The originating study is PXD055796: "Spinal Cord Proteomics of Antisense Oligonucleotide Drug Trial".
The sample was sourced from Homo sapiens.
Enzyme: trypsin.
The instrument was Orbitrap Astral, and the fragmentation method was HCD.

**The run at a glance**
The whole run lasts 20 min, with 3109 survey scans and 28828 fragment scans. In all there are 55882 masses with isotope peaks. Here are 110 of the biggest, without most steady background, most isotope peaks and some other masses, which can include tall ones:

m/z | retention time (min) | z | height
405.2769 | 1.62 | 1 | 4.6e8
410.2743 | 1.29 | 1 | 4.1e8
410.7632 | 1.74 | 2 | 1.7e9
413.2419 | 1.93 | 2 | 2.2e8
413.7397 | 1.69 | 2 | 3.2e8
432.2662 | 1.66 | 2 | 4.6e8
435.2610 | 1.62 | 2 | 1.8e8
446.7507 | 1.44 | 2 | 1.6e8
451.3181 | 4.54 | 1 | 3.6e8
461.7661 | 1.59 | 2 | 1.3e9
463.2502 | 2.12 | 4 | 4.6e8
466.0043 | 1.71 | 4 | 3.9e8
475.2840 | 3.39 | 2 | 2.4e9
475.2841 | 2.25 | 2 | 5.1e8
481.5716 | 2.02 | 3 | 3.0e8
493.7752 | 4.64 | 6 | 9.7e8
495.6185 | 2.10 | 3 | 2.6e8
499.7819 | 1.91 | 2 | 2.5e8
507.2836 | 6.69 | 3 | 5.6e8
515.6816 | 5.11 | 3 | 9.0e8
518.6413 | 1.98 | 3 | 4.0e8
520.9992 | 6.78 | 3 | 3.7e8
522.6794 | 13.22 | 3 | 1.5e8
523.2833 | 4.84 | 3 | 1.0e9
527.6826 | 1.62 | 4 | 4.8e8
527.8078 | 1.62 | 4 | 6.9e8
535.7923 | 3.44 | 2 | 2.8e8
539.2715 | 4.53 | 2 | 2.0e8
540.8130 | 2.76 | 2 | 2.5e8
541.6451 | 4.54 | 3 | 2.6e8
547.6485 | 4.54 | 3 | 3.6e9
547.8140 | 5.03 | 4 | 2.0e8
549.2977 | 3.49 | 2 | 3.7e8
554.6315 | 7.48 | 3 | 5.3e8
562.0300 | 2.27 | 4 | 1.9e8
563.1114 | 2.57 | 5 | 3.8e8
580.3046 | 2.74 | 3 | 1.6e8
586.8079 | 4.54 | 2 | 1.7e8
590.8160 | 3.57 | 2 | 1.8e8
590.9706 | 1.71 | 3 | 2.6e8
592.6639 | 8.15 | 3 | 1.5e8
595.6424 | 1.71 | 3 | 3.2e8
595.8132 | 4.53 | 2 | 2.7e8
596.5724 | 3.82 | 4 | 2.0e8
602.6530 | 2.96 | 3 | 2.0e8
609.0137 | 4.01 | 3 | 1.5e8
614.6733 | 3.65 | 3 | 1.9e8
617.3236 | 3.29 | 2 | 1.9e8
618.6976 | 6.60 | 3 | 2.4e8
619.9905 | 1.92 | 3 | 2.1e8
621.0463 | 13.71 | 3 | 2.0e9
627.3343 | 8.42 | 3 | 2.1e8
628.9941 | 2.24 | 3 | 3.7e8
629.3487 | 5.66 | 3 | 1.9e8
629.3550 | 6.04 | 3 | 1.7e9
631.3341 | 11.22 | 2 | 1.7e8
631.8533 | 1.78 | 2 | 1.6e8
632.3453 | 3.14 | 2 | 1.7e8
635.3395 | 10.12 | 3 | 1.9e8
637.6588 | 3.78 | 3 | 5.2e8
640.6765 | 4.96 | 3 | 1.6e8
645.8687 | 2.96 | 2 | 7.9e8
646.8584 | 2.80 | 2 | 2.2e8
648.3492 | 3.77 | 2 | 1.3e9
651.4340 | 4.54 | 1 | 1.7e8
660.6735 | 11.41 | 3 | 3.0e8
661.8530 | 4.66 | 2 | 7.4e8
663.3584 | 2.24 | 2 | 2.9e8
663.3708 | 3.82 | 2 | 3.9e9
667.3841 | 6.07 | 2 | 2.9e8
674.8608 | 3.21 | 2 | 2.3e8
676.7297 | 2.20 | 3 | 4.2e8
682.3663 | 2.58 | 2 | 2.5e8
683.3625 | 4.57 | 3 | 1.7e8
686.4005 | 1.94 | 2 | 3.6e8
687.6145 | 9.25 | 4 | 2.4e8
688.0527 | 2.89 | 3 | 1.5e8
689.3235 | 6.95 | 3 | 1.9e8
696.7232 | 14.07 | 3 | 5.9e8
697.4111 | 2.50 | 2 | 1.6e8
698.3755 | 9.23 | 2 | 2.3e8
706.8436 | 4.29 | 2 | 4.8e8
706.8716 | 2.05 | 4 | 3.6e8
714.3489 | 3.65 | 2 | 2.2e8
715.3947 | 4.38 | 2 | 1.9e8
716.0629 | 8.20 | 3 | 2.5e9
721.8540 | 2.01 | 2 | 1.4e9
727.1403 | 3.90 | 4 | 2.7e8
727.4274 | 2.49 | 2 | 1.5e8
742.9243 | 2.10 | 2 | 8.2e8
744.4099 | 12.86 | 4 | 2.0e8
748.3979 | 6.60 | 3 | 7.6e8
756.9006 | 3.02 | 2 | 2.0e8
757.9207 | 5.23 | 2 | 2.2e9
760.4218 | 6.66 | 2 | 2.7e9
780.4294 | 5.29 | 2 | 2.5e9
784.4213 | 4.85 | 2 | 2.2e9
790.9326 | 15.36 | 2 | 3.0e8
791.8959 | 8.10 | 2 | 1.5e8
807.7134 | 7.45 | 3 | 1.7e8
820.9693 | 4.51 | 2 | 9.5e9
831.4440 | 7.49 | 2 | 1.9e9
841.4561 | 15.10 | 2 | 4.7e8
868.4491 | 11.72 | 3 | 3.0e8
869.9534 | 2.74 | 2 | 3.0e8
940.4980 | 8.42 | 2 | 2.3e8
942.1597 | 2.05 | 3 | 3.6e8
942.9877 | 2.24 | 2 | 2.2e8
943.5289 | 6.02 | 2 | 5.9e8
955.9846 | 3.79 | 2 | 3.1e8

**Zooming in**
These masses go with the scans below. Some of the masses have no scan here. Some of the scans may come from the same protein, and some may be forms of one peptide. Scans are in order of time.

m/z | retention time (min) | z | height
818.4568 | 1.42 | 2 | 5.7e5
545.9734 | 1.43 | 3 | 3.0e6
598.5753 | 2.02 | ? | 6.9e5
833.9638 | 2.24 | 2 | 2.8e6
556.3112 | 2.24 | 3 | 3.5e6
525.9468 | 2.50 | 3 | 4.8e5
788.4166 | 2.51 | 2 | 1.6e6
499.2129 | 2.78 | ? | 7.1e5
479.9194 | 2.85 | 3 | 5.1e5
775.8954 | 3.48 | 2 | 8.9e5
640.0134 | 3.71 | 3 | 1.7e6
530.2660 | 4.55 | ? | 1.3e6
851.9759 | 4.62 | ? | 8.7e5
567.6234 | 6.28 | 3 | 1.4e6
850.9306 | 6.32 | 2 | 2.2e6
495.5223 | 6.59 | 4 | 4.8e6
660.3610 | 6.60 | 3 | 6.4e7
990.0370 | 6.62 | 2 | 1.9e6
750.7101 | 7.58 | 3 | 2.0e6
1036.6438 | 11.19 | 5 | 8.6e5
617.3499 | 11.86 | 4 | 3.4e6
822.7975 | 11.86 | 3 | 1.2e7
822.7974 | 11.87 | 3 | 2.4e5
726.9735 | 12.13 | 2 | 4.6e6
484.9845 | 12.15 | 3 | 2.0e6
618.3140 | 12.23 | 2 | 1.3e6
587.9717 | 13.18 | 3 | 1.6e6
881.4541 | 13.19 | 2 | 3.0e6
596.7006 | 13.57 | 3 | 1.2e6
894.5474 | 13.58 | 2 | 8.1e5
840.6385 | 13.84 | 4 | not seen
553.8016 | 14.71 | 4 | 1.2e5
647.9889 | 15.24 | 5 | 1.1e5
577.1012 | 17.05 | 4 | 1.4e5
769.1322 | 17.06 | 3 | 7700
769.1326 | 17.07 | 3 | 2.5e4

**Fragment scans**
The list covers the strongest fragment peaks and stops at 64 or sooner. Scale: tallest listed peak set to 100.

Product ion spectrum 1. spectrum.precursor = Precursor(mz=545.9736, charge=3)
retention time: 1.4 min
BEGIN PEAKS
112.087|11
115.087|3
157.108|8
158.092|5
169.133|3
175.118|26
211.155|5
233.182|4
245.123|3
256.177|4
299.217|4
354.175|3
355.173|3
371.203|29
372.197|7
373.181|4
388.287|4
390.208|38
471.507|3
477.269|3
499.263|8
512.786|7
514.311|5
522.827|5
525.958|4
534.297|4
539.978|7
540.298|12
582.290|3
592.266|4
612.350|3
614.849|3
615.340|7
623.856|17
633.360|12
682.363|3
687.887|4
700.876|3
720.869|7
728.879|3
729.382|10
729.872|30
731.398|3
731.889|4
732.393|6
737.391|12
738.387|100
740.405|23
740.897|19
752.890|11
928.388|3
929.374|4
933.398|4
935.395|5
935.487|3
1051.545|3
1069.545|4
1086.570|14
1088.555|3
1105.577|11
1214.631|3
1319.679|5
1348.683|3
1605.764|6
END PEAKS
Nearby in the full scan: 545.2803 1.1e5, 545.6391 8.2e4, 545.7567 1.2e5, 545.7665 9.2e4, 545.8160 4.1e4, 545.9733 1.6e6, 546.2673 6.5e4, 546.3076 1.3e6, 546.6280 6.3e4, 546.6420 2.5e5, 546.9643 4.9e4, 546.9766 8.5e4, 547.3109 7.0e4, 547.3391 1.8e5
Annotated peaks:
175.118 → y1 +R
390.208 → y3 +QS
592.266 → y5 +SD
512.786 → y6(2+) +K(+304.21)
633.360 → y8(2+) +QL
740.405 → y10(2+) +VD
256.177 → b2 +RV
371.203 → b3 +D
499.263 → b4 +Q
612.350 → b5 +L
522.827 → b6(2+) +K(+304.21)
623.856 → b8(2+) +SD
687.887 → b9(2+) +Q
731.398 → b10(2+) +S
157.108 → y1-18
158.092 → y1-17
245.123 → y2-17
372.197 → y3-18
373.181 → y3-17
682.363 → y9-17(2+)
731.889 → y10-17(2+)
354.175 → b3-17
514.311 → b6-17(2+)
614.849 → b8-18(2+)
615.340 → b8-17(2+)
539.978 → parent-18(3+)
540.298 → parent-17(3+)
112.087 → imm R-17
732.393 → y10-17(2+) 13C
Putative peptide: RVDQLK(+304.21)SDQSR
Reliability: 0.99
From: Keratin, type II cytoskeletal 1 (KRT1, P04264) (or a close relative), a common contaminant

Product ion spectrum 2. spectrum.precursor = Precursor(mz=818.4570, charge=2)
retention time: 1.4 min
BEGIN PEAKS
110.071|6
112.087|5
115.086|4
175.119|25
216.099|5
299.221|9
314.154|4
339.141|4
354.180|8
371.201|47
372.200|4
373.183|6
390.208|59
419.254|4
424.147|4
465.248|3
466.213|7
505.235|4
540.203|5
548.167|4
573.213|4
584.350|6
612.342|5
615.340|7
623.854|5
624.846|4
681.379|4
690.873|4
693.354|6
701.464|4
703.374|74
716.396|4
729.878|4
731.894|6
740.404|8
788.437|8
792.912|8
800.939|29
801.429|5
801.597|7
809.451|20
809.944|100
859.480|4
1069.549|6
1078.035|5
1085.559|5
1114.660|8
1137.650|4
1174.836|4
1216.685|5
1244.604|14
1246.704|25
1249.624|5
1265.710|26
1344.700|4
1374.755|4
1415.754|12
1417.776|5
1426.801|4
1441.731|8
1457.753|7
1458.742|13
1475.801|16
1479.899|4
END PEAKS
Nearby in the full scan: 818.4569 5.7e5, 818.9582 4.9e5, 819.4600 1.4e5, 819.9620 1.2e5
Same neutral mass as scan 1, at another charge and at about the same time. Recurring here: that scan's b3, b5, b8(2+), y1, y3 and y10(2+).
Annotated peaks:
175.119 → y1 +R
390.208 → y3 +QS
505.235 → y4 +D
1137.650 → y7 +LK(+304.21)S
1265.710 → y8 +Q
690.873 → y9(2+) +D
740.404 → y10(2+) +V
371.201 → b3 +RVD
612.342 → b5 +QL
1246.704 → b8 +K(+304.21)SD
623.854 → b8(2+)
1374.755 → b9 +Q
372.200 → y3-18
373.183 → y3-17
624.846 → y8-17(2+)
731.894 → y10-17(2+)
354.180 → b3-17
1114.660 → b7-17
615.340 → b8-17(2+)
584.350 → a5
809.451 → parent-18(2+)
809.944 → parent-17(2+)
216.099 → QS internal
112.087 → imm R-17
Putative peptide: RVDQLK(+304.21)SDQSR
Reliability: 0.99
From: Keratin, type II cytoskeletal 1 (KRT1, P04264) (or a close relative), a common contaminant

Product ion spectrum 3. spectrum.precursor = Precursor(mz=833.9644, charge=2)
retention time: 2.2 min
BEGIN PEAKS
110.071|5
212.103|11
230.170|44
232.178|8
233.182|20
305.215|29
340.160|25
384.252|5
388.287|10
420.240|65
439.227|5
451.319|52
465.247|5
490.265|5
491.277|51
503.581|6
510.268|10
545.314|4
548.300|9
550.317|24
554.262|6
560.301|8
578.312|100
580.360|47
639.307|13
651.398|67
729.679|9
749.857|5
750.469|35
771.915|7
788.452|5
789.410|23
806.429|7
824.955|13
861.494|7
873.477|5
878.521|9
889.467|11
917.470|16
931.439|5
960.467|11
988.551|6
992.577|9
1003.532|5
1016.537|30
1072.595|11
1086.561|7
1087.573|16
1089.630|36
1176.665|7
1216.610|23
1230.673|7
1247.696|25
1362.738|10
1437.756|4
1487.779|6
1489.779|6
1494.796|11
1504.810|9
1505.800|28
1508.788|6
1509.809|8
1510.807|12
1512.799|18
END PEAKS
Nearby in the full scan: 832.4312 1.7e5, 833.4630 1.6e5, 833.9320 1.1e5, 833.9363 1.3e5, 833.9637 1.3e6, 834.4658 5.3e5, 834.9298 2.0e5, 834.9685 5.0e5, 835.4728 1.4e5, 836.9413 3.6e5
Annotated peaks:
451.319 → y1 +K(+304.21)
580.360 → y2 +E
651.398 → y3 +A
750.469 → y4 +V
878.521 → y5 +Q
992.577 → y6 +N
1089.630 → y7 +P
545.314 → y7(2+)
1176.665 → y8 +S
1247.696 → y9 +A
420.240 → b1 +(+304.21)-D
491.277 → b2 +A
578.312 → b3 +S
789.410 → b5 +PN
917.470 → b6 +Q
1016.537 → b7 +V
1087.573 → b8 +A
1216.610 → b9 +E
861.494 → y5-17
1072.595 → y7-17
1230.673 → y9-17
560.301 → b3-18
550.317 → a3
889.467 → a6
824.955 → parent-18(2+)
212.103 → PN internal
340.160 → PNQ internal
439.227 → PNQV internal
510.268 → PNQVA internal
639.307 → PNQVAE internal
305.215 → intact tag
Putative peptide: (+304.21)-DASPNQVAEK(+304.21)
Reliability: 0.99
From: ER membrane protein complex subunit 8 (EMC8, O43402)

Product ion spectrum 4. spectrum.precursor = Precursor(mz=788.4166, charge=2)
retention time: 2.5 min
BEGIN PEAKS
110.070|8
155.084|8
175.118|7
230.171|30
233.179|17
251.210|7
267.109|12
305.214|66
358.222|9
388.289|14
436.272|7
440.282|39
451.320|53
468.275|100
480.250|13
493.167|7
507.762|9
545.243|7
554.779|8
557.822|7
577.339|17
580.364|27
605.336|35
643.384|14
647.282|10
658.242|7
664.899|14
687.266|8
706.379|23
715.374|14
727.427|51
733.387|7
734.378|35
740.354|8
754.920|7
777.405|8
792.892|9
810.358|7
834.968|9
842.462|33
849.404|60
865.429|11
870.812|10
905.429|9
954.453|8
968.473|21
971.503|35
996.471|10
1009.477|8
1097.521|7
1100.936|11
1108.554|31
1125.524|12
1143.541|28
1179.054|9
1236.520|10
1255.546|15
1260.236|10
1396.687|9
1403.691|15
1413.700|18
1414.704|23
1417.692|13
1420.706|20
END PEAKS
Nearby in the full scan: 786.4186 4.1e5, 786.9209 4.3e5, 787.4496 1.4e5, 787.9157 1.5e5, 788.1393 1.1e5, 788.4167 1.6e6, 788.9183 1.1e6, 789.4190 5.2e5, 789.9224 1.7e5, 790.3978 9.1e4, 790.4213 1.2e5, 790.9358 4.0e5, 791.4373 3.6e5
Annotated peaks:
451.320 → y1 +K(+304.21)
580.364 → y2 +E
727.427 → y3 +F
842.462 → y4 +D
971.503 → y5 +E
1108.554 → y6 +H
554.779 → y6(2+)
468.275 → b1 +(+304.21)-Y
605.336 → b2 +H
734.378 → b3 +E
849.404 → b4 +D
996.471 → b5 +F
1125.524 → b6 +E
440.282 → a1
577.339 → a2
706.379 → a3
968.473 → a5
1097.521 → a6
267.109 → HE internal
110.070 → imm H
305.214 → intact tag
Putative peptide: (+304.21)-YHEDFEK(+304.21)
Reliability: 0.99
From: Nebulette (NEBL, O76041) (or a close relative)

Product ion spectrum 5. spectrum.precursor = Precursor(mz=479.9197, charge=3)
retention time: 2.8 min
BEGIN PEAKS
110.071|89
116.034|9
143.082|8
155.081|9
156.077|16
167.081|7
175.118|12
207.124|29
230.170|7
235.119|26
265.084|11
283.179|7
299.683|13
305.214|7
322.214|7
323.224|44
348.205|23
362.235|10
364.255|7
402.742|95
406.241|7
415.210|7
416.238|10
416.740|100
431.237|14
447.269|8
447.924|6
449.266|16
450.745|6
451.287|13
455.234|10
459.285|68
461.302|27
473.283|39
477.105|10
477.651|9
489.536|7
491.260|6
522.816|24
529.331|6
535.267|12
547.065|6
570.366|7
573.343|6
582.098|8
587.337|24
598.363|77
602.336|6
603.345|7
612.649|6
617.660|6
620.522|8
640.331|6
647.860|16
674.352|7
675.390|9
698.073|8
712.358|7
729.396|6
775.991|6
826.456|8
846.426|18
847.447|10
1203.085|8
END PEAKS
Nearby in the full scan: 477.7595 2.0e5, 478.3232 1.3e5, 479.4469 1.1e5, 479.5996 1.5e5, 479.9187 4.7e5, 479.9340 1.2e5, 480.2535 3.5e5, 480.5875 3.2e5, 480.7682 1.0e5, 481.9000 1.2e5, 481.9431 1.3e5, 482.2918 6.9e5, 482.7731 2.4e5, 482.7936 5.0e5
Annotated peaks:
265.084 → y2 +MD
362.235 → b1 +(+304.21)-G
461.302 → b2 +V
598.363 → b3 +H
299.683 → b3(2+)
416.740 → b5(2+) +PH
473.283 → b6(2+) +I
522.816 → b7(2+) +V
587.337 → b8(2+) +E
116.034 → y1-18
570.366 → a3
207.124 → HP-28 internal
235.119 → HP internal
348.205 → PHI internal
447.269 → PHIV internal
110.071 → imm H
305.214 → intact tag
Putative peptide: (+304.21)-GVHPHIVEMD
Reliability: 0.99
From: Nebulette (NEBL, O76041)

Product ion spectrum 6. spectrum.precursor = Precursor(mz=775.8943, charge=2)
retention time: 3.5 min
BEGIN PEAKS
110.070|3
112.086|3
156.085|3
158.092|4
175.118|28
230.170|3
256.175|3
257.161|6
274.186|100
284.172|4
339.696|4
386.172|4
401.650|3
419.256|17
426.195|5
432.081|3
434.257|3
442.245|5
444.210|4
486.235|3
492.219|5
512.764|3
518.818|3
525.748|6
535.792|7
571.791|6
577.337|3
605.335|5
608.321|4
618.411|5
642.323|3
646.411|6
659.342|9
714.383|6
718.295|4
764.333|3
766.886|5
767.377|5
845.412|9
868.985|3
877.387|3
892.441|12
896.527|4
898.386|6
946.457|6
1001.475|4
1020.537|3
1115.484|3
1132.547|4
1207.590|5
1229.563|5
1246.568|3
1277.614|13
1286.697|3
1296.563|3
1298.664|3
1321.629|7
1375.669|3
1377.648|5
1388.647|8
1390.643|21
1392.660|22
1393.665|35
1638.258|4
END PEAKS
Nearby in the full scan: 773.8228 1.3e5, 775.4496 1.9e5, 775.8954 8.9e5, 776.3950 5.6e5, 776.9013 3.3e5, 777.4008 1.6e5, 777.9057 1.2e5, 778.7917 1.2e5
Annotated peaks:
175.118 → y1 +R
274.186 → y2 +V
659.342 → y6
845.412 → y8 +GE
946.457 → y9 +T
1132.547 → y10 +W
419.256 → b1 +(+304.21)-N
605.335 → b2 +W
892.441 → b5 +TGE
1277.614 → b9
158.092 → y1-17
256.175 → y2-18
257.161 → y2-17
486.235 → y4-17
642.323 → y6-17
577.337 → a2
766.886 → parent-18(2+)
767.377 → parent-17(2+)
112.086 → imm R-17
Putative peptide: (+304.21)-NWTGEGVNDVR
Reliability: 0.99
From: Drebrin-like protein (DBNL, Q9UJU6)

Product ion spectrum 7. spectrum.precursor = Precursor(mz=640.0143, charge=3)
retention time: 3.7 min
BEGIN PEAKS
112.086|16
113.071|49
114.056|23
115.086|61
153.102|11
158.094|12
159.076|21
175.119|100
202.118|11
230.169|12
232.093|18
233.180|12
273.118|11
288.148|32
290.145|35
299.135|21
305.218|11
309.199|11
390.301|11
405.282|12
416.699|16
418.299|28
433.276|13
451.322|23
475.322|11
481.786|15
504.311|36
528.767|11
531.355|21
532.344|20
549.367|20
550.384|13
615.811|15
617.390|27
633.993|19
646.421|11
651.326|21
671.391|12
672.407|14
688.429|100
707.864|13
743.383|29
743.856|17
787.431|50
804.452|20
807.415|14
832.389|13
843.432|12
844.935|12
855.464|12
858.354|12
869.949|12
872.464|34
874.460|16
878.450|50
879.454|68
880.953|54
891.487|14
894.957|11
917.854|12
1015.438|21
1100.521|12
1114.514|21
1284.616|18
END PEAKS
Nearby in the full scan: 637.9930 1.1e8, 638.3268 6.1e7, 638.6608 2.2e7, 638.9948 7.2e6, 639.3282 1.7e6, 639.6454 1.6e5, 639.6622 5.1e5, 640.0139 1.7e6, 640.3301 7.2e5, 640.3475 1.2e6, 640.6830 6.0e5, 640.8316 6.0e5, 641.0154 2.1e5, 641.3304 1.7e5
Annotated peaks:
175.119 → y1 +R
290.145 → y2 +D
288.148 → y4(2+) +RE
832.389 → y6 +QE
416.699 → y6(2+)
615.811 → y10(2+)
651.326 → y11(2+) +A
707.864 → y12(2+) +L
743.383 → y13(2+) +A
433.276 → b1 +(+304.21)-Q
504.311 → b2 +A
617.390 → b3 +L
688.429 → b4 +A
872.464 → b13(2+)
158.094 → y1-17
273.118 → y2-17
1015.438 → y8-17
1114.514 → y9-17
1284.616 → y11-17
405.282 → a1
112.086 → imm R-17
Putative peptide: (+304.21)-QALAVVAEQEREDR
Reliability: 0.99
From: Tumor necrosis factor alpha-induced protein 2 (TNFAIP2, Q03169)

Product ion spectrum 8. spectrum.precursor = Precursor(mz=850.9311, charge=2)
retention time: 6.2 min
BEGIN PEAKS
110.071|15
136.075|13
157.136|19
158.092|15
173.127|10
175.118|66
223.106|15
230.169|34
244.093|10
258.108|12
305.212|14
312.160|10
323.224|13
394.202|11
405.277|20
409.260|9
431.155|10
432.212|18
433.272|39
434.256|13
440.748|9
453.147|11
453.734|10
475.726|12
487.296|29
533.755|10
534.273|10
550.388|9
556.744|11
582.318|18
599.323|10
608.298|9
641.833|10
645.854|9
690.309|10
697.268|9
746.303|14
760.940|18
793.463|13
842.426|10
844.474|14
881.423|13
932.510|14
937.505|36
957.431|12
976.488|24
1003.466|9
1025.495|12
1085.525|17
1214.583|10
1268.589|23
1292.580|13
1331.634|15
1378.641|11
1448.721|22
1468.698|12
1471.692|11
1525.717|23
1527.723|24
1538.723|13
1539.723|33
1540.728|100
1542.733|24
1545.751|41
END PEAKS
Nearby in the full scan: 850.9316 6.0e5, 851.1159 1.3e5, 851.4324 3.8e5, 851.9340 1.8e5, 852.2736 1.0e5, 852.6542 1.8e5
Annotated peaks:
175.118 → y1 +R
487.296 → y4 +QAL
976.488 → y8
1268.589 → y10 +YE
433.272 → b1 +(+304.21)-Q
1085.525 → b6
158.092 → y1-17
405.277 → a1
842.426 → parent-17(2+)
136.075 → imm Y
305.212 → intact tag
Putative peptide: (+304.21)-QYEC(+57.02)SLEQALR
Reliability: 0.99
From: Protein phosphatase Slingshot homolog 3 (SSH3, Q8TE77)

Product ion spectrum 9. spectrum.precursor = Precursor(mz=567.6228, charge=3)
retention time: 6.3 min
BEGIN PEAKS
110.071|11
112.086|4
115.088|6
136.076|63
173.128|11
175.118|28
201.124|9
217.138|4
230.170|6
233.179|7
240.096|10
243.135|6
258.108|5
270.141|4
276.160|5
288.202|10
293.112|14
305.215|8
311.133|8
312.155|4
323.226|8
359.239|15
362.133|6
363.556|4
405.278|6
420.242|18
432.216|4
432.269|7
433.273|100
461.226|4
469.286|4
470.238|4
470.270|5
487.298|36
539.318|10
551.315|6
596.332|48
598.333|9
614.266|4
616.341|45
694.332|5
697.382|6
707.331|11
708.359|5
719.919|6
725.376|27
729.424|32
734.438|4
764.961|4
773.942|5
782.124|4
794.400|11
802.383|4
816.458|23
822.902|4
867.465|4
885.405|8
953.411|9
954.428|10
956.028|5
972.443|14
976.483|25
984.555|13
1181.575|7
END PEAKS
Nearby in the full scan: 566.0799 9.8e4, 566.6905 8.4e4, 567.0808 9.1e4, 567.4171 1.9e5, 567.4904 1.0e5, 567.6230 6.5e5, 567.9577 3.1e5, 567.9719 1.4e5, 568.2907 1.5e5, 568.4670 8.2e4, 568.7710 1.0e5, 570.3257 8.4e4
The same neutral mass as scan 8, in a different charge state and at about the same time. The peaks in common include that scan's b1, y1, y4 and y8.
Annotated peaks:
175.118 → y1 +R
288.202 → y2 +L
359.239 → y3 +A
487.298 → y4 +Q
616.341 → y5 +E
729.424 → y6 +L
816.458 → y7 +S
976.483 → y8 +C(+57.02)
433.273 → b1 +(+304.21)-Q
596.332 → b2 +Y
725.376 → b3 +E
885.405 → b4 +C(+57.02)
972.443 → b5 +S
469.286 → y4-18
470.270 → y4-17
598.333 → y5-18
708.359 → b3-17
954.428 → b5-18
405.278 → a1
697.382 → a3
173.128 → SL-28 internal
201.124 → SL internal
240.096 → EQ-18 internal
243.135 → LE internal
258.108 → EQ internal
293.112 → YE internal
112.086 → imm R-17
136.076 → imm Y
305.215 → intact tag
Putative peptide: (+304.21)-QYEC(+57.02)SLEQALR
Reliability: 0.99
From: Protein phosphatase Slingshot homolog 3 (SSH3, Q8TE77)

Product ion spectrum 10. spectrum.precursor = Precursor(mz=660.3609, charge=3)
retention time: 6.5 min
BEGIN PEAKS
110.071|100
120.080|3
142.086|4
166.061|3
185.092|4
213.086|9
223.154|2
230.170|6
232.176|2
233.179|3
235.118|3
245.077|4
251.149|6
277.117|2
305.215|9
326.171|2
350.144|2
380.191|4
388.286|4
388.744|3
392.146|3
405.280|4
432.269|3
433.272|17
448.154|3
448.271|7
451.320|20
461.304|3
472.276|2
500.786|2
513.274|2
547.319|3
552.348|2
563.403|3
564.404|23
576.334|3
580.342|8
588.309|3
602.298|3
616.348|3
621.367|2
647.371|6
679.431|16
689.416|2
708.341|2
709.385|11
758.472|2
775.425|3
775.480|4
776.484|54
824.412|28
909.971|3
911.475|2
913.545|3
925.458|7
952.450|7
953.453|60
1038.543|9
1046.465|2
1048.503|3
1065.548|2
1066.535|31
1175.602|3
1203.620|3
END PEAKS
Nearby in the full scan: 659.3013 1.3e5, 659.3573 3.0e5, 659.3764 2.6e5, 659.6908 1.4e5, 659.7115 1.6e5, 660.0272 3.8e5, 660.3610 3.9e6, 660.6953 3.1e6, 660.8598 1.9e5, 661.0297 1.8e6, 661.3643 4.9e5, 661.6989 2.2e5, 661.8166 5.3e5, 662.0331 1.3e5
Annotated peaks:
451.320 → y1 +K(+304.21)
564.404 → y2 +L
679.431 → y3 +D
776.484 → y4 +P
388.744 → y4(2+)
913.545 → y5 +H
433.272 → b1 +(+304.21)-Q
580.342 → b2 +F
709.385 → b3 +E
824.412 → b4 +D
953.453 → b5 +E
1066.535 → b6 +L
602.298 → b7(2+) +H
708.341 → b9(2+) +PD
758.472 → y4-18
448.271 → y5-18(2+)
405.280 → a1
552.348 → a2
925.458 → a5
1038.543 → a6
185.092 → PD-28 internal
213.086 → PD internal
223.154 → LH-28 internal
235.118 → HP internal
245.077 → ED internal
251.149 → LH internal
277.117 → FE internal
326.171 → PDL internal
350.144 → HPD internal
380.191 → ELH internal
392.146 → FED internal
110.071 → imm H
120.080 → imm F
305.215 → intact tag
Putative peptide: (+304.21)-QFEDELHPDLK(+304.21)
Reliability: 0.99
From: Peptidyl-prolyl cis-trans isomerase-like 1 (PPIL1, Q9Y3C6)

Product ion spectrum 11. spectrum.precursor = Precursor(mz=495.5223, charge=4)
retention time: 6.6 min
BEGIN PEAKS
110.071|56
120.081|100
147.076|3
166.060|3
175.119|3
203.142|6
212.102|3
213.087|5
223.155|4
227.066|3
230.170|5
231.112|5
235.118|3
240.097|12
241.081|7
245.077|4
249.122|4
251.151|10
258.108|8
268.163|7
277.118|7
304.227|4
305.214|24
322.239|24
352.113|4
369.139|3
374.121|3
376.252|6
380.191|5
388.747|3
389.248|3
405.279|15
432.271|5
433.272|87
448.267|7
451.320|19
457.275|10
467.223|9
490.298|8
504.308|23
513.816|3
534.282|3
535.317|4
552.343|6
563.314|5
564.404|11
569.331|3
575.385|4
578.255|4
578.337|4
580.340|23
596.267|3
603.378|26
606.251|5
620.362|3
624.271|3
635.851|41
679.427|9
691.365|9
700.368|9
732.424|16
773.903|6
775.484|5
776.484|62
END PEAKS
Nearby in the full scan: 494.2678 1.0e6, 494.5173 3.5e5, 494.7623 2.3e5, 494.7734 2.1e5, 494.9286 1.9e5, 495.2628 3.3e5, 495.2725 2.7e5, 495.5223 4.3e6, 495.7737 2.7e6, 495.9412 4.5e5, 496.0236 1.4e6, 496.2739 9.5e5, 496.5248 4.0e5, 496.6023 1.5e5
Same neutral mass as scan 10, at another charge and at about the same time. Shared peaks include that scan's b1, b2, y1, y2, y3, y4 and y4(2+).
Annotated peaks:
451.320 → y1 +K(+304.21)
564.404 → y2 +L
679.427 → y3 +D
776.484 → y4 +P
388.747 → y4(2+)
457.275 → y5(2+) +H
513.816 → y6(2+) +L
578.337 → y7(2+) +E
635.851 → y8(2+) +D
700.368 → y9(2+) +E
773.903 → y10(2+) +F
433.272 → b1 +(+304.21)-Q
580.340 → b2 +F
448.267 → y5-18(2+)
569.331 → y7-18(2+)
563.314 → b2-17
691.365 → b3-18
405.279 → a1
552.343 → a2
213.087 → PD internal
223.155 → LH-28 internal
227.066 → ED-18 internal
235.118 → HP internal
245.077 → ED internal
249.122 → FE-28 internal
251.151 → LH internal
277.118 → FE internal
374.121 → EDE internal
380.191 → ELH internal
110.071 → imm H
120.081 → imm F
305.214 → intact tag
Putative peptide: (+304.21)-QFEDELHPDLK(+304.21)
Reliability: 0.99
From: Peptidyl-prolyl cis-trans isomerase-like 1 (PPIL1, Q9Y3C6)

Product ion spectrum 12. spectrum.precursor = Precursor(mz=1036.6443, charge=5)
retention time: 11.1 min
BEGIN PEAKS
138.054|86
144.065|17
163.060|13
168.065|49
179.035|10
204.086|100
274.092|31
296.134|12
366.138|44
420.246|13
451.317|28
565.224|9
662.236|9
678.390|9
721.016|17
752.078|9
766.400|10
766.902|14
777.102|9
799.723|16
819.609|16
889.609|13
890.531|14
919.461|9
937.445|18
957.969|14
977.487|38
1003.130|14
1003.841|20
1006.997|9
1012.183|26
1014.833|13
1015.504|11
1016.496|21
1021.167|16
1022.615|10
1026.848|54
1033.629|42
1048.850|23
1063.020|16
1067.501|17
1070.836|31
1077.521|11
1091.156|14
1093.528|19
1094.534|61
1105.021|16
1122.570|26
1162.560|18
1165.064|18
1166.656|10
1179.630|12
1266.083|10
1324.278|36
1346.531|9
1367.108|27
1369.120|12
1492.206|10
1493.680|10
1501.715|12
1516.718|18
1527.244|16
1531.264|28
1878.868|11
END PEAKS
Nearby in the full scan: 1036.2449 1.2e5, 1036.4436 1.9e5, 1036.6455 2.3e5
Annotated peaks: no ion series assigned
Putative peptide: no confident match

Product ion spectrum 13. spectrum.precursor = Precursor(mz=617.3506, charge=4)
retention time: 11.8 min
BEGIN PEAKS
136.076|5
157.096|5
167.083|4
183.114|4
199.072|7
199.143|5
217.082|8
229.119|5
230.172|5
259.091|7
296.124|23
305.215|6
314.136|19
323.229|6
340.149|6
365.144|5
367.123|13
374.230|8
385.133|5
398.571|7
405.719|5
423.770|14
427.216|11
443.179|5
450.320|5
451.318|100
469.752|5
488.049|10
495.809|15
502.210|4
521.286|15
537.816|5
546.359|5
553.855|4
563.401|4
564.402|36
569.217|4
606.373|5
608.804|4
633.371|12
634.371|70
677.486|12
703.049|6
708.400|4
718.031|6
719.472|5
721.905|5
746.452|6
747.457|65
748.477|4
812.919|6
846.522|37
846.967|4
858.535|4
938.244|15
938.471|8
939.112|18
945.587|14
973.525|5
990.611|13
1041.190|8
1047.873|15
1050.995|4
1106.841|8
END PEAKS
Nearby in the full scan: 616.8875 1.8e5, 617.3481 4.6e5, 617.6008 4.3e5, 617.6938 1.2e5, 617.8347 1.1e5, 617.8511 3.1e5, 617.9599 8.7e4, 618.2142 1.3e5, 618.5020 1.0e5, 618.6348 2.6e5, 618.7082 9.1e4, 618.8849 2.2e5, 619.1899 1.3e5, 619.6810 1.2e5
Annotated peaks:
451.318 → y1 +K(+304.21)
564.402 → y2 +I
677.486 → y3 +L
990.611 → y6 +PSE
495.809 → y6(2+)
521.286 → b2 +(+304.21)-SE
634.371 → b3 +L
747.457 → b4 +I
846.522 → b5 +V
945.587 → b6 +V
606.373 → a3
199.072 → SE-18 internal
199.143 → VV internal
217.082 → SE internal
229.119 → VE internal
259.091 → EE internal
296.124 → SEP-18 internal
314.136 → SEP internal
427.216 → PSEL internal
305.215 → intact tag
Putative peptide: (+304.21)-SELIVVEEGSEPSELIK(+304.21)
Reliability: 0.99
From: Scinderin (SCIN, Q9Y6U3)

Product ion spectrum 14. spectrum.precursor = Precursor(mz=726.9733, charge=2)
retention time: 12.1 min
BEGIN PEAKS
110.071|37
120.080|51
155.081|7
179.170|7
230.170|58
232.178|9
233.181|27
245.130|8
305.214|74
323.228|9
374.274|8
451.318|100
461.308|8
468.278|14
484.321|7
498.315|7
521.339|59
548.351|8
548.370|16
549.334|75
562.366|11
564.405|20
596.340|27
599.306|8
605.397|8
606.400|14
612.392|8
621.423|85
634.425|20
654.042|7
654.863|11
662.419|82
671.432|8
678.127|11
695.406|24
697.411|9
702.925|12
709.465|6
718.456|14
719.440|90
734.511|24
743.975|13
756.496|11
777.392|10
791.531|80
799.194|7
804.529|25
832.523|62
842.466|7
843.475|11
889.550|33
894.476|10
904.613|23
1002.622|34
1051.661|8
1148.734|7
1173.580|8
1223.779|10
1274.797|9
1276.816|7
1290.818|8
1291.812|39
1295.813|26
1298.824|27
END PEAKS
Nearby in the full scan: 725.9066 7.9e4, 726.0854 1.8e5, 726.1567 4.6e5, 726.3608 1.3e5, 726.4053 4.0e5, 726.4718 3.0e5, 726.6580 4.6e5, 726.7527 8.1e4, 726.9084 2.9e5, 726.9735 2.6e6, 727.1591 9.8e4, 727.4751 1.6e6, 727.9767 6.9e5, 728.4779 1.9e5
Annotated peaks:
451.318 → y1 +K(+304.21)
564.405 → y2 +L
621.423 → y3 +G
734.511 → y4 +I
791.531 → y5 +G
904.613 → y6 +L
549.334 → b2 +(+304.21)-PF
662.419 → b3 +L
719.440 → b4 +G
832.523 → b5 +I
889.550 → b6 +G
1002.622 → b7 +L
374.274 → a1
521.339 → a2
634.425 → a3
804.529 → a5
718.456 → parent-17(2+)
120.080 → imm F
305.214 → intact tag
Putative peptide: (+304.21)-PFLGIGLK(+304.21)
Reliability: 0.99
From: Importin subunit beta-1 (KPNB1, Q14974)

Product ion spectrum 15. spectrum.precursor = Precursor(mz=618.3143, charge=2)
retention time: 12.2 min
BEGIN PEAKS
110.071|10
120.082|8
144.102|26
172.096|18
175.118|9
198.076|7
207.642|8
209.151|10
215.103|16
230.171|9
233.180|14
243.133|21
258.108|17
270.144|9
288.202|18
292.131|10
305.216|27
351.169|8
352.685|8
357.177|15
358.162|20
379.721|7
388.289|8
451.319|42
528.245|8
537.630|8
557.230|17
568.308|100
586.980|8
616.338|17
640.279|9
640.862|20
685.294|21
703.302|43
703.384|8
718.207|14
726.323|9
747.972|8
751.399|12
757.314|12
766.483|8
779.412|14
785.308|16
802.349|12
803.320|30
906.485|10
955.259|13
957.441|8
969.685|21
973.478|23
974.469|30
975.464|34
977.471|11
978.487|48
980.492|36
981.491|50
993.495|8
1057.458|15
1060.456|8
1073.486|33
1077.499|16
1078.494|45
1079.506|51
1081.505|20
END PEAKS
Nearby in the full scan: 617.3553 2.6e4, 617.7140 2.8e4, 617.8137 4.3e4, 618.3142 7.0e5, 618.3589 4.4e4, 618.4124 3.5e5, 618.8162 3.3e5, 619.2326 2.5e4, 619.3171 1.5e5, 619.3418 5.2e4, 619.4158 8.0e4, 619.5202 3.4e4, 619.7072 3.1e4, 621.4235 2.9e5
Annotated peaks: no ion series assigned
Putative peptide: none found

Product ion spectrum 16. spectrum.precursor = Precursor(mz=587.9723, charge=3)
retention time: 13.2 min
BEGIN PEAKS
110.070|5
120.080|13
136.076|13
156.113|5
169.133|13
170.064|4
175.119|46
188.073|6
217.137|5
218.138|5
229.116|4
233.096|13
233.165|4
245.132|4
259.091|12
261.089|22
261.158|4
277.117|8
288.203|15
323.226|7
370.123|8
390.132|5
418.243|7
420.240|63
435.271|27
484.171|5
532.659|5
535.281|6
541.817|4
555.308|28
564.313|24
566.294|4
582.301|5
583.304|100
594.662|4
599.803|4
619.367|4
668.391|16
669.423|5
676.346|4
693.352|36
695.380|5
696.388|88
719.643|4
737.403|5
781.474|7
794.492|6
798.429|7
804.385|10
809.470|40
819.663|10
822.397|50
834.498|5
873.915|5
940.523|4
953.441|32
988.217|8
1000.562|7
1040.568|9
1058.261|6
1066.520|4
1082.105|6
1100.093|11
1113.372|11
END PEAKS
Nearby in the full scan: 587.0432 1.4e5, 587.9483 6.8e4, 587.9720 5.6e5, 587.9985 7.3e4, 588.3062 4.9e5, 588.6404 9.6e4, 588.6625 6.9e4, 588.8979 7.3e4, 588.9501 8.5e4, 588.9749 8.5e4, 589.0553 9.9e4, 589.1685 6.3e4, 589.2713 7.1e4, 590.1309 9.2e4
Annotated peaks:
175.119 → y1 +R
288.203 → y2 +I
435.271 → y3 +F
218.138 → y3(2+)
564.313 → y4 +E
693.352 → y5 +E
822.397 → y6 +E
953.441 → y7 +M
1066.520 → y8 +L
420.240 → b1 +(+304.21)-D
583.304 → b2 +Y
696.388 → b3 +L
809.470 → b4 +L
418.243 → y3-17
804.385 → y6-18
555.308 → a2
668.391 → a3
781.474 → a4
582.301 → parent-17(3+)
217.137 → LM-28 internal
233.096 → ME-28 internal
233.165 → FI-28 internal
245.132 → LM internal
259.091 → EE internal
261.089 → ME internal
261.158 → FI internal
277.117 → EF internal
390.132 → MEE internal
120.080 → imm F
136.076 → imm Y
Putative peptide: (+304.21)-DYLLMEEEFIR
Reliability: 0.99
From: 26S proteasome regulatory subunit 4 (PSMC1, P62191)

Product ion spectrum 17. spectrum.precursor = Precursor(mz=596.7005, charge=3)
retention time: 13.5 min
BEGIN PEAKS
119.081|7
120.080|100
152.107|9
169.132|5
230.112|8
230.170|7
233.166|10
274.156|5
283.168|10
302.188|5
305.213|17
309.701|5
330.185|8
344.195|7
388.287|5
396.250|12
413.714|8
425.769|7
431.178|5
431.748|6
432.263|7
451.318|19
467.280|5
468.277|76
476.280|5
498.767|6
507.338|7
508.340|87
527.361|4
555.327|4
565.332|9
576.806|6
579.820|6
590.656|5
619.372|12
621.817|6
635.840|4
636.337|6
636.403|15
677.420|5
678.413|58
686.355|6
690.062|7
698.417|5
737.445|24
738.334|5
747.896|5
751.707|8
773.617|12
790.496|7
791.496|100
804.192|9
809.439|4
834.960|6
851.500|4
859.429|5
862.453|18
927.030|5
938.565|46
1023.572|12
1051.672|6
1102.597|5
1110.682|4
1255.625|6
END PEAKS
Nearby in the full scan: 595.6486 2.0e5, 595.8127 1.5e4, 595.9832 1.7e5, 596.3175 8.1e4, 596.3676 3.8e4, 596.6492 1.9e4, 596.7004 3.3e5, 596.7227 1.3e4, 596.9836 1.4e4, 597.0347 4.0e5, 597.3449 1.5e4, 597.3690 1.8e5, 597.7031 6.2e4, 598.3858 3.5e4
Annotated peaks:
451.318 → y1 +K(+304.21)
508.340 → y2 +G
636.403 → y3 +Q
737.445 → y4 +T
425.769 → y5(2+) +L
1110.682 → y7 +LF
468.277 → b1 +(+304.21)-Y
565.332 → b2 +P
678.413 → b3 +I
791.496 → b4 +L
938.565 → b5 +F
619.372 → y3-17
230.112 → TQ internal
120.080 → imm F
305.213 → intact tag
Putative peptide: (+304.21)-YPILFLTQGK(+304.21)
Reliability: 0.99
From: Glycerophosphocholine phosphodiesterase GPCPD1 (GPCPD1, Q9NPB8)

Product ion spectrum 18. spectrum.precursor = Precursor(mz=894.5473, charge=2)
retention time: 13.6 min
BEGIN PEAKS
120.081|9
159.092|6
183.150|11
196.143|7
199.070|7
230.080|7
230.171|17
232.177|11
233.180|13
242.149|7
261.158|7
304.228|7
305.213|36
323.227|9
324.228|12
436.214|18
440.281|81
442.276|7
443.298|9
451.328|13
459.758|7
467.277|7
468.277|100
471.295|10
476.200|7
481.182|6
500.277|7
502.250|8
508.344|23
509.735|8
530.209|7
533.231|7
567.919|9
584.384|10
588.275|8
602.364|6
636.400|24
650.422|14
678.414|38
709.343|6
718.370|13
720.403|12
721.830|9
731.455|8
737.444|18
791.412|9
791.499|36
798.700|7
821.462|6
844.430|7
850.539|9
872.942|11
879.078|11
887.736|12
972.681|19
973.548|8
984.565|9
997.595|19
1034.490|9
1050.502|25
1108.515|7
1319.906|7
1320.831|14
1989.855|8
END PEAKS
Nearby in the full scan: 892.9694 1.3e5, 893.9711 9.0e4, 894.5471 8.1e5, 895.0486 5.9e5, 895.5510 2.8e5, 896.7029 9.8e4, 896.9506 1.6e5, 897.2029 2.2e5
The same neutral mass as scan 17, in a different charge state and at about the same time. Shared peaks include that scan's b1, b3, b4, y1, y2, y3 and y4.
Annotated peaks:
451.328 → y1 +K(+304.21)
508.344 → y2 +G
636.400 → y3 +Q
737.444 → y4 +T
850.539 → y5 +L
997.595 → y6 +F
1320.831 → y9 +PIL
468.277 → b1 +(+304.21)-Y
678.414 → b3 +PI
791.499 → b4 +L
440.281 → a1
650.422 → a3
261.158 → LF internal
324.228 → PIL internal
471.295 → PILF internal
584.384 → PILFL internal
120.081 → imm F
305.213 → intact tag
Putative peptide: (+304.21)-YPILFLTQGK(+304.21)
Reliability: 0.99
From: Glycerophosphocholine phosphodiesterase GPCPD1 (GPCPD1, Q9NPB8)

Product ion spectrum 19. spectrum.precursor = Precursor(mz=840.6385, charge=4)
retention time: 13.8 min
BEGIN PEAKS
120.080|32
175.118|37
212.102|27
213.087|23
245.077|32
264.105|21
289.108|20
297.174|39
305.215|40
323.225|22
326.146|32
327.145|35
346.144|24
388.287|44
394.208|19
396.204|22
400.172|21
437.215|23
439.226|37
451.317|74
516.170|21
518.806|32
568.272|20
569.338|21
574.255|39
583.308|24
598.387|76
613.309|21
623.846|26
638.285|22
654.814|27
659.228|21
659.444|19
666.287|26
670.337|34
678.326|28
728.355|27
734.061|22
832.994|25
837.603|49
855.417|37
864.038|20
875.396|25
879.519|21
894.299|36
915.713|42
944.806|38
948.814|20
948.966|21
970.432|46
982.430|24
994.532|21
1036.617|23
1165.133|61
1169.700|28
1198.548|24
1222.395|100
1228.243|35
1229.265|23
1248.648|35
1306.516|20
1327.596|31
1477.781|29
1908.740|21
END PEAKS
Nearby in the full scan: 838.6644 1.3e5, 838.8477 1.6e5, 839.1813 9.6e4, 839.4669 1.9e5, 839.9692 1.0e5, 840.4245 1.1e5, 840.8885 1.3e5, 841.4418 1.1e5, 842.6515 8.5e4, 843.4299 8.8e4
Annotated peaks:
451.317 → y1 +K(+304.21)
598.387 → y2 +F
1036.617 → y6
518.806 → y6(2+)
583.308 → b2 +(+304.21)-YD
670.337 → b3 +S
855.417 → b5 +GQ
970.432 → b6 +D
1198.548 → b8 +LD
1327.596 → b9 +E
326.146 → PNN internal
439.226 → PNNI internal
120.080 → imm F
305.215 → intact tag
Putative peptide: (+304.21)-YDSGQDLDEEGMNMGDFDPNNIFK(+304.21)
Reliability: 0.90
From: DnaJ homolog subfamily C member 7 (DNAJC7, Q99615)

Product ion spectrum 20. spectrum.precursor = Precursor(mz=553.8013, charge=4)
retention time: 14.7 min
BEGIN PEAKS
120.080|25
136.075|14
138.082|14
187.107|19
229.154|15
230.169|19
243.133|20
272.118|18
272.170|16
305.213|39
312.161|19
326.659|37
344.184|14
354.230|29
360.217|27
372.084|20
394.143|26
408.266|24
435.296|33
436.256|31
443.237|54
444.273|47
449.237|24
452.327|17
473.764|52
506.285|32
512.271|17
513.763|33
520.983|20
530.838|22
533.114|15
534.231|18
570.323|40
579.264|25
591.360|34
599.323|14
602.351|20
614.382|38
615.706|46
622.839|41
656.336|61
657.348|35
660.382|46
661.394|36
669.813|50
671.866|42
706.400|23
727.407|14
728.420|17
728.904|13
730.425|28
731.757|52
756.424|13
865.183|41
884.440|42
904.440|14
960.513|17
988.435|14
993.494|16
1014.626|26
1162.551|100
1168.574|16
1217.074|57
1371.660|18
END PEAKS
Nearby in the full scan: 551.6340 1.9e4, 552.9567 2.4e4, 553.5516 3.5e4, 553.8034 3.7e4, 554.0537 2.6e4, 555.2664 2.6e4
Annotated peaks: no ion series assigned
Putative peptide: not identified

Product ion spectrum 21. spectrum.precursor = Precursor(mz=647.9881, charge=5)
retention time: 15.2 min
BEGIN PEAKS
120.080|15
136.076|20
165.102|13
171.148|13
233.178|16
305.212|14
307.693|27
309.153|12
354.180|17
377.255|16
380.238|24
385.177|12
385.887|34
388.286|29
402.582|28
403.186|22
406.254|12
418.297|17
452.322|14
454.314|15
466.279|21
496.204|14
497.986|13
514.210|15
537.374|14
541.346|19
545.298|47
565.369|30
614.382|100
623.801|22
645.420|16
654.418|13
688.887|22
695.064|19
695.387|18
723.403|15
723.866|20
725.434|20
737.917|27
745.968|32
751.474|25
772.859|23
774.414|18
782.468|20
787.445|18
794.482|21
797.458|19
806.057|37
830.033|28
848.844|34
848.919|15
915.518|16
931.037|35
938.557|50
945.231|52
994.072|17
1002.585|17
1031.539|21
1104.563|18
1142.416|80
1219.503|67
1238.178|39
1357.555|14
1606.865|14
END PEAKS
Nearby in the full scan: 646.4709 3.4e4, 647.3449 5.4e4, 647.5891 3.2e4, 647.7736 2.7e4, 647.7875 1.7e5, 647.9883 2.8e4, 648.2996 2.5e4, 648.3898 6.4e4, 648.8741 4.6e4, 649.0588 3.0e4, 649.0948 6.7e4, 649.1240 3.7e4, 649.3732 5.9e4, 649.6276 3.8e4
Annotated peaks:
614.382 → y2 +YK(+304.21)
307.693 → y2(2+)
418.297 → b1 +(+304.21)-L
565.369 → b2 +F
745.968 → b7(2+)
830.033 → b9(2+) +PA
1002.585 → b12(2+) +DTE
994.072 → b12-17(2+)
537.374 → a2
514.210 → PADTE internal
120.080 → imm F
136.076 → imm Y
305.212 → intact tag
Putative peptide: (+304.21)-LFPPWIK(+304.21)PADTEPPPLLVYK(+304.21) as its M+2 isotope
Reliability: 0.30
Other candidates: something unlisted [0.70]
From: Pre-mRNA-processing-splicing factor 8 (PRPF8, Q6P2Q9), if the peptide is right

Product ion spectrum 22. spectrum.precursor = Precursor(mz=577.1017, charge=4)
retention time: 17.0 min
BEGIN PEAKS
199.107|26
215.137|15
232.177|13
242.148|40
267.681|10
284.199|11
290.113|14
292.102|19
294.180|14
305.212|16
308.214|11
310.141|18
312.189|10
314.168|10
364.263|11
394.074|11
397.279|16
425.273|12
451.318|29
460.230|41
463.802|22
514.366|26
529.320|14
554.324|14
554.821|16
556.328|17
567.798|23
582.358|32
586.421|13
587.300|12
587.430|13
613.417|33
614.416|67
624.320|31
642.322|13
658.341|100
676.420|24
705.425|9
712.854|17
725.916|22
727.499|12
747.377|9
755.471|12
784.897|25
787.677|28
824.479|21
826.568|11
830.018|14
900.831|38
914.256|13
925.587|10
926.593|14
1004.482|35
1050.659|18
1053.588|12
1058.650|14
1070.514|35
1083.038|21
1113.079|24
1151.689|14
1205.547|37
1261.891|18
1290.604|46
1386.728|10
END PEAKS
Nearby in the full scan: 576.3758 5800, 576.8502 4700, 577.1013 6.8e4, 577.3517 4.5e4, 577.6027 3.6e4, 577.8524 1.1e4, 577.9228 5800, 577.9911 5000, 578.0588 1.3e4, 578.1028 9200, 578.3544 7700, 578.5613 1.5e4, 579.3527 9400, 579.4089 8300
Annotated peaks:
451.318 → y1 +K(+304.21)
582.358 → y2 +M
824.479 → y4 +EL
1050.659 → y6 +LI
1151.689 → y7 +T
725.916 → y10(2+) +AMP
614.416 → b3 +(+304.21)-PLV
727.499 → b4 +I
926.593 → b6 +QA
586.421 → a3
305.212 → intact tag
Putative peptide: (+304.21)-PLVIQAMPTLIELMK(+304.21)
Reliability: 0.99
From: Importin subunit beta-1 (KPNB1, Q14974)

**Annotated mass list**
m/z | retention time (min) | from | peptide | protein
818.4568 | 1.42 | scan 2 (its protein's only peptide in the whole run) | RVDQLK(+304.21)SDQSR | KRT1 (or a close relative), a contaminant (rests on one peptide)
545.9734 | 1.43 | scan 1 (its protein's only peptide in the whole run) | RVDQLK(+304.21)SDQSR | KRT1 (or a close relative), a contaminant (rests on one peptide)
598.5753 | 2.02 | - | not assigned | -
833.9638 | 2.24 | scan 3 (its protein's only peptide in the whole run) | (+304.21)-DASPNQVAEK(+304.21) | EMC8 (rests on one peptide)
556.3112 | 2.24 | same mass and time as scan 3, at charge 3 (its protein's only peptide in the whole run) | (+304.21)-DASPNQVAEK(+304.21) | EMC8 (rests on one peptide)
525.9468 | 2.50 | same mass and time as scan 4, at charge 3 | (+304.21)-YHEDFEK(+304.21) | NEBL (or a close relative)
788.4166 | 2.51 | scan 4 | (+304.21)-YHEDFEK(+304.21) | NEBL (or a close relative)
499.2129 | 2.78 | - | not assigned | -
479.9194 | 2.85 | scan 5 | (+304.21)-GVHPHIVEMD | NEBL
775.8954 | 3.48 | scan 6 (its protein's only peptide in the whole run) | (+304.21)-NWTGEGVNDVR | DBNL (rests on one peptide)
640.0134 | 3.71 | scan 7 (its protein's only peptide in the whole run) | (+304.21)-QALAVVAEQEREDR | TNFAIP2 (rests on one peptide)
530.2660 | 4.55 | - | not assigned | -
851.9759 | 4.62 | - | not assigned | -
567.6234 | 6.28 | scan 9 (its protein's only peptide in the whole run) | (+304.21)-QYEC(+57.02)SLEQALR | SSH3 (rests on one peptide)
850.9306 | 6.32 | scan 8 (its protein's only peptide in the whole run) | (+304.21)-QYEC(+57.02)SLEQALR | SSH3 (rests on one peptide)
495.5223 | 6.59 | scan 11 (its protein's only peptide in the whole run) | (+304.21)-QFEDELHPDLK(+304.21) | PPIL1 (rests on one peptide)
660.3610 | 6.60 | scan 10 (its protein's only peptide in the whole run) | (+304.21)-QFEDELHPDLK(+304.21) | PPIL1 (rests on one peptide)
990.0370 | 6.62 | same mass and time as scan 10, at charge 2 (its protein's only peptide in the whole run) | (+304.21)-QFEDELHPDLK(+304.21) | PPIL1 (rests on one peptide)
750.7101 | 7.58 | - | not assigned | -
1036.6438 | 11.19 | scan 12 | not assigned | -
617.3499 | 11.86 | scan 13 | (+304.21)-SELIVVEEGSEPSELIK(+304.21) | SCIN
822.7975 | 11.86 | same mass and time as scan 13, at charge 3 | (+304.21)-SELIVVEEGSEPSELIK(+304.21) | SCIN
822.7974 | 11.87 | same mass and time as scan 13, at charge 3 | (+304.21)-SELIVVEEGSEPSELIK(+304.21) | SCIN
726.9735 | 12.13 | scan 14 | (+304.21)-PFLGIGLK(+304.21) | KPNB1
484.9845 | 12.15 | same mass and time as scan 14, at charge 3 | (+304.21)-PFLGIGLK(+304.21) | KPNB1
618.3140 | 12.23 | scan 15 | not assigned | -
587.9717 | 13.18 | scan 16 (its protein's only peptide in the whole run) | (+304.21)-DYLLMEEEFIR | PSMC1 (rests on one peptide)
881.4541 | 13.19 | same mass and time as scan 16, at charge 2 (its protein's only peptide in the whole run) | (+304.21)-DYLLMEEEFIR | PSMC1 (rests on one peptide)
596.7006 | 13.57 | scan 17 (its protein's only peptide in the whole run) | (+304.21)-YPILFLTQGK(+304.21) | GPCPD1 (rests on one peptide)
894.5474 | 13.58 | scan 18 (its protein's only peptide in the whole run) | (+304.21)-YPILFLTQGK(+304.21) | GPCPD1 (rests on one peptide)
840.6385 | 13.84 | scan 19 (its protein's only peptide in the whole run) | (+304.21)-YDSGQDLDEEGMNMGDFDPNNIFK(+304.21) | DNAJC7 (rests on one peptide)
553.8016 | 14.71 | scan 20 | not assigned | -
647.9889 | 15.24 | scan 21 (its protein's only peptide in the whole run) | (+304.21)-LFPPWIK(+304.21)PADTEPPPLLVYK(+304.21) as its M+2 isotope (only a guess) | PRPF8, if the peptide is right (rests on one peptide)
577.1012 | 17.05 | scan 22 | (+304.21)-PLVIQAMPTLIELMK(+304.21) | KPNB1
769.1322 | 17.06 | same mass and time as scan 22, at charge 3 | (+304.21)-PLVIQAMPTLIELMK(+304.21) | KPNB1
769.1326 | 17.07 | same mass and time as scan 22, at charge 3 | (+304.21)-PLVIQAMPTLIELMK(+304.21) | KPNB1

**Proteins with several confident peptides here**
- Scans 4 and 5: 2 peptides of Nebulette (NEBL, O76041). These scans cover residues 785-791 and 823-832 of its 1014 residues. 1 of the peptides could also come from a close relative.
- Scans 14 and 22: 2 peptides of Importin subunit beta-1 (KPNB1, Q14974). These scans cover residues 404-418 and 652-659 of its 876 residues.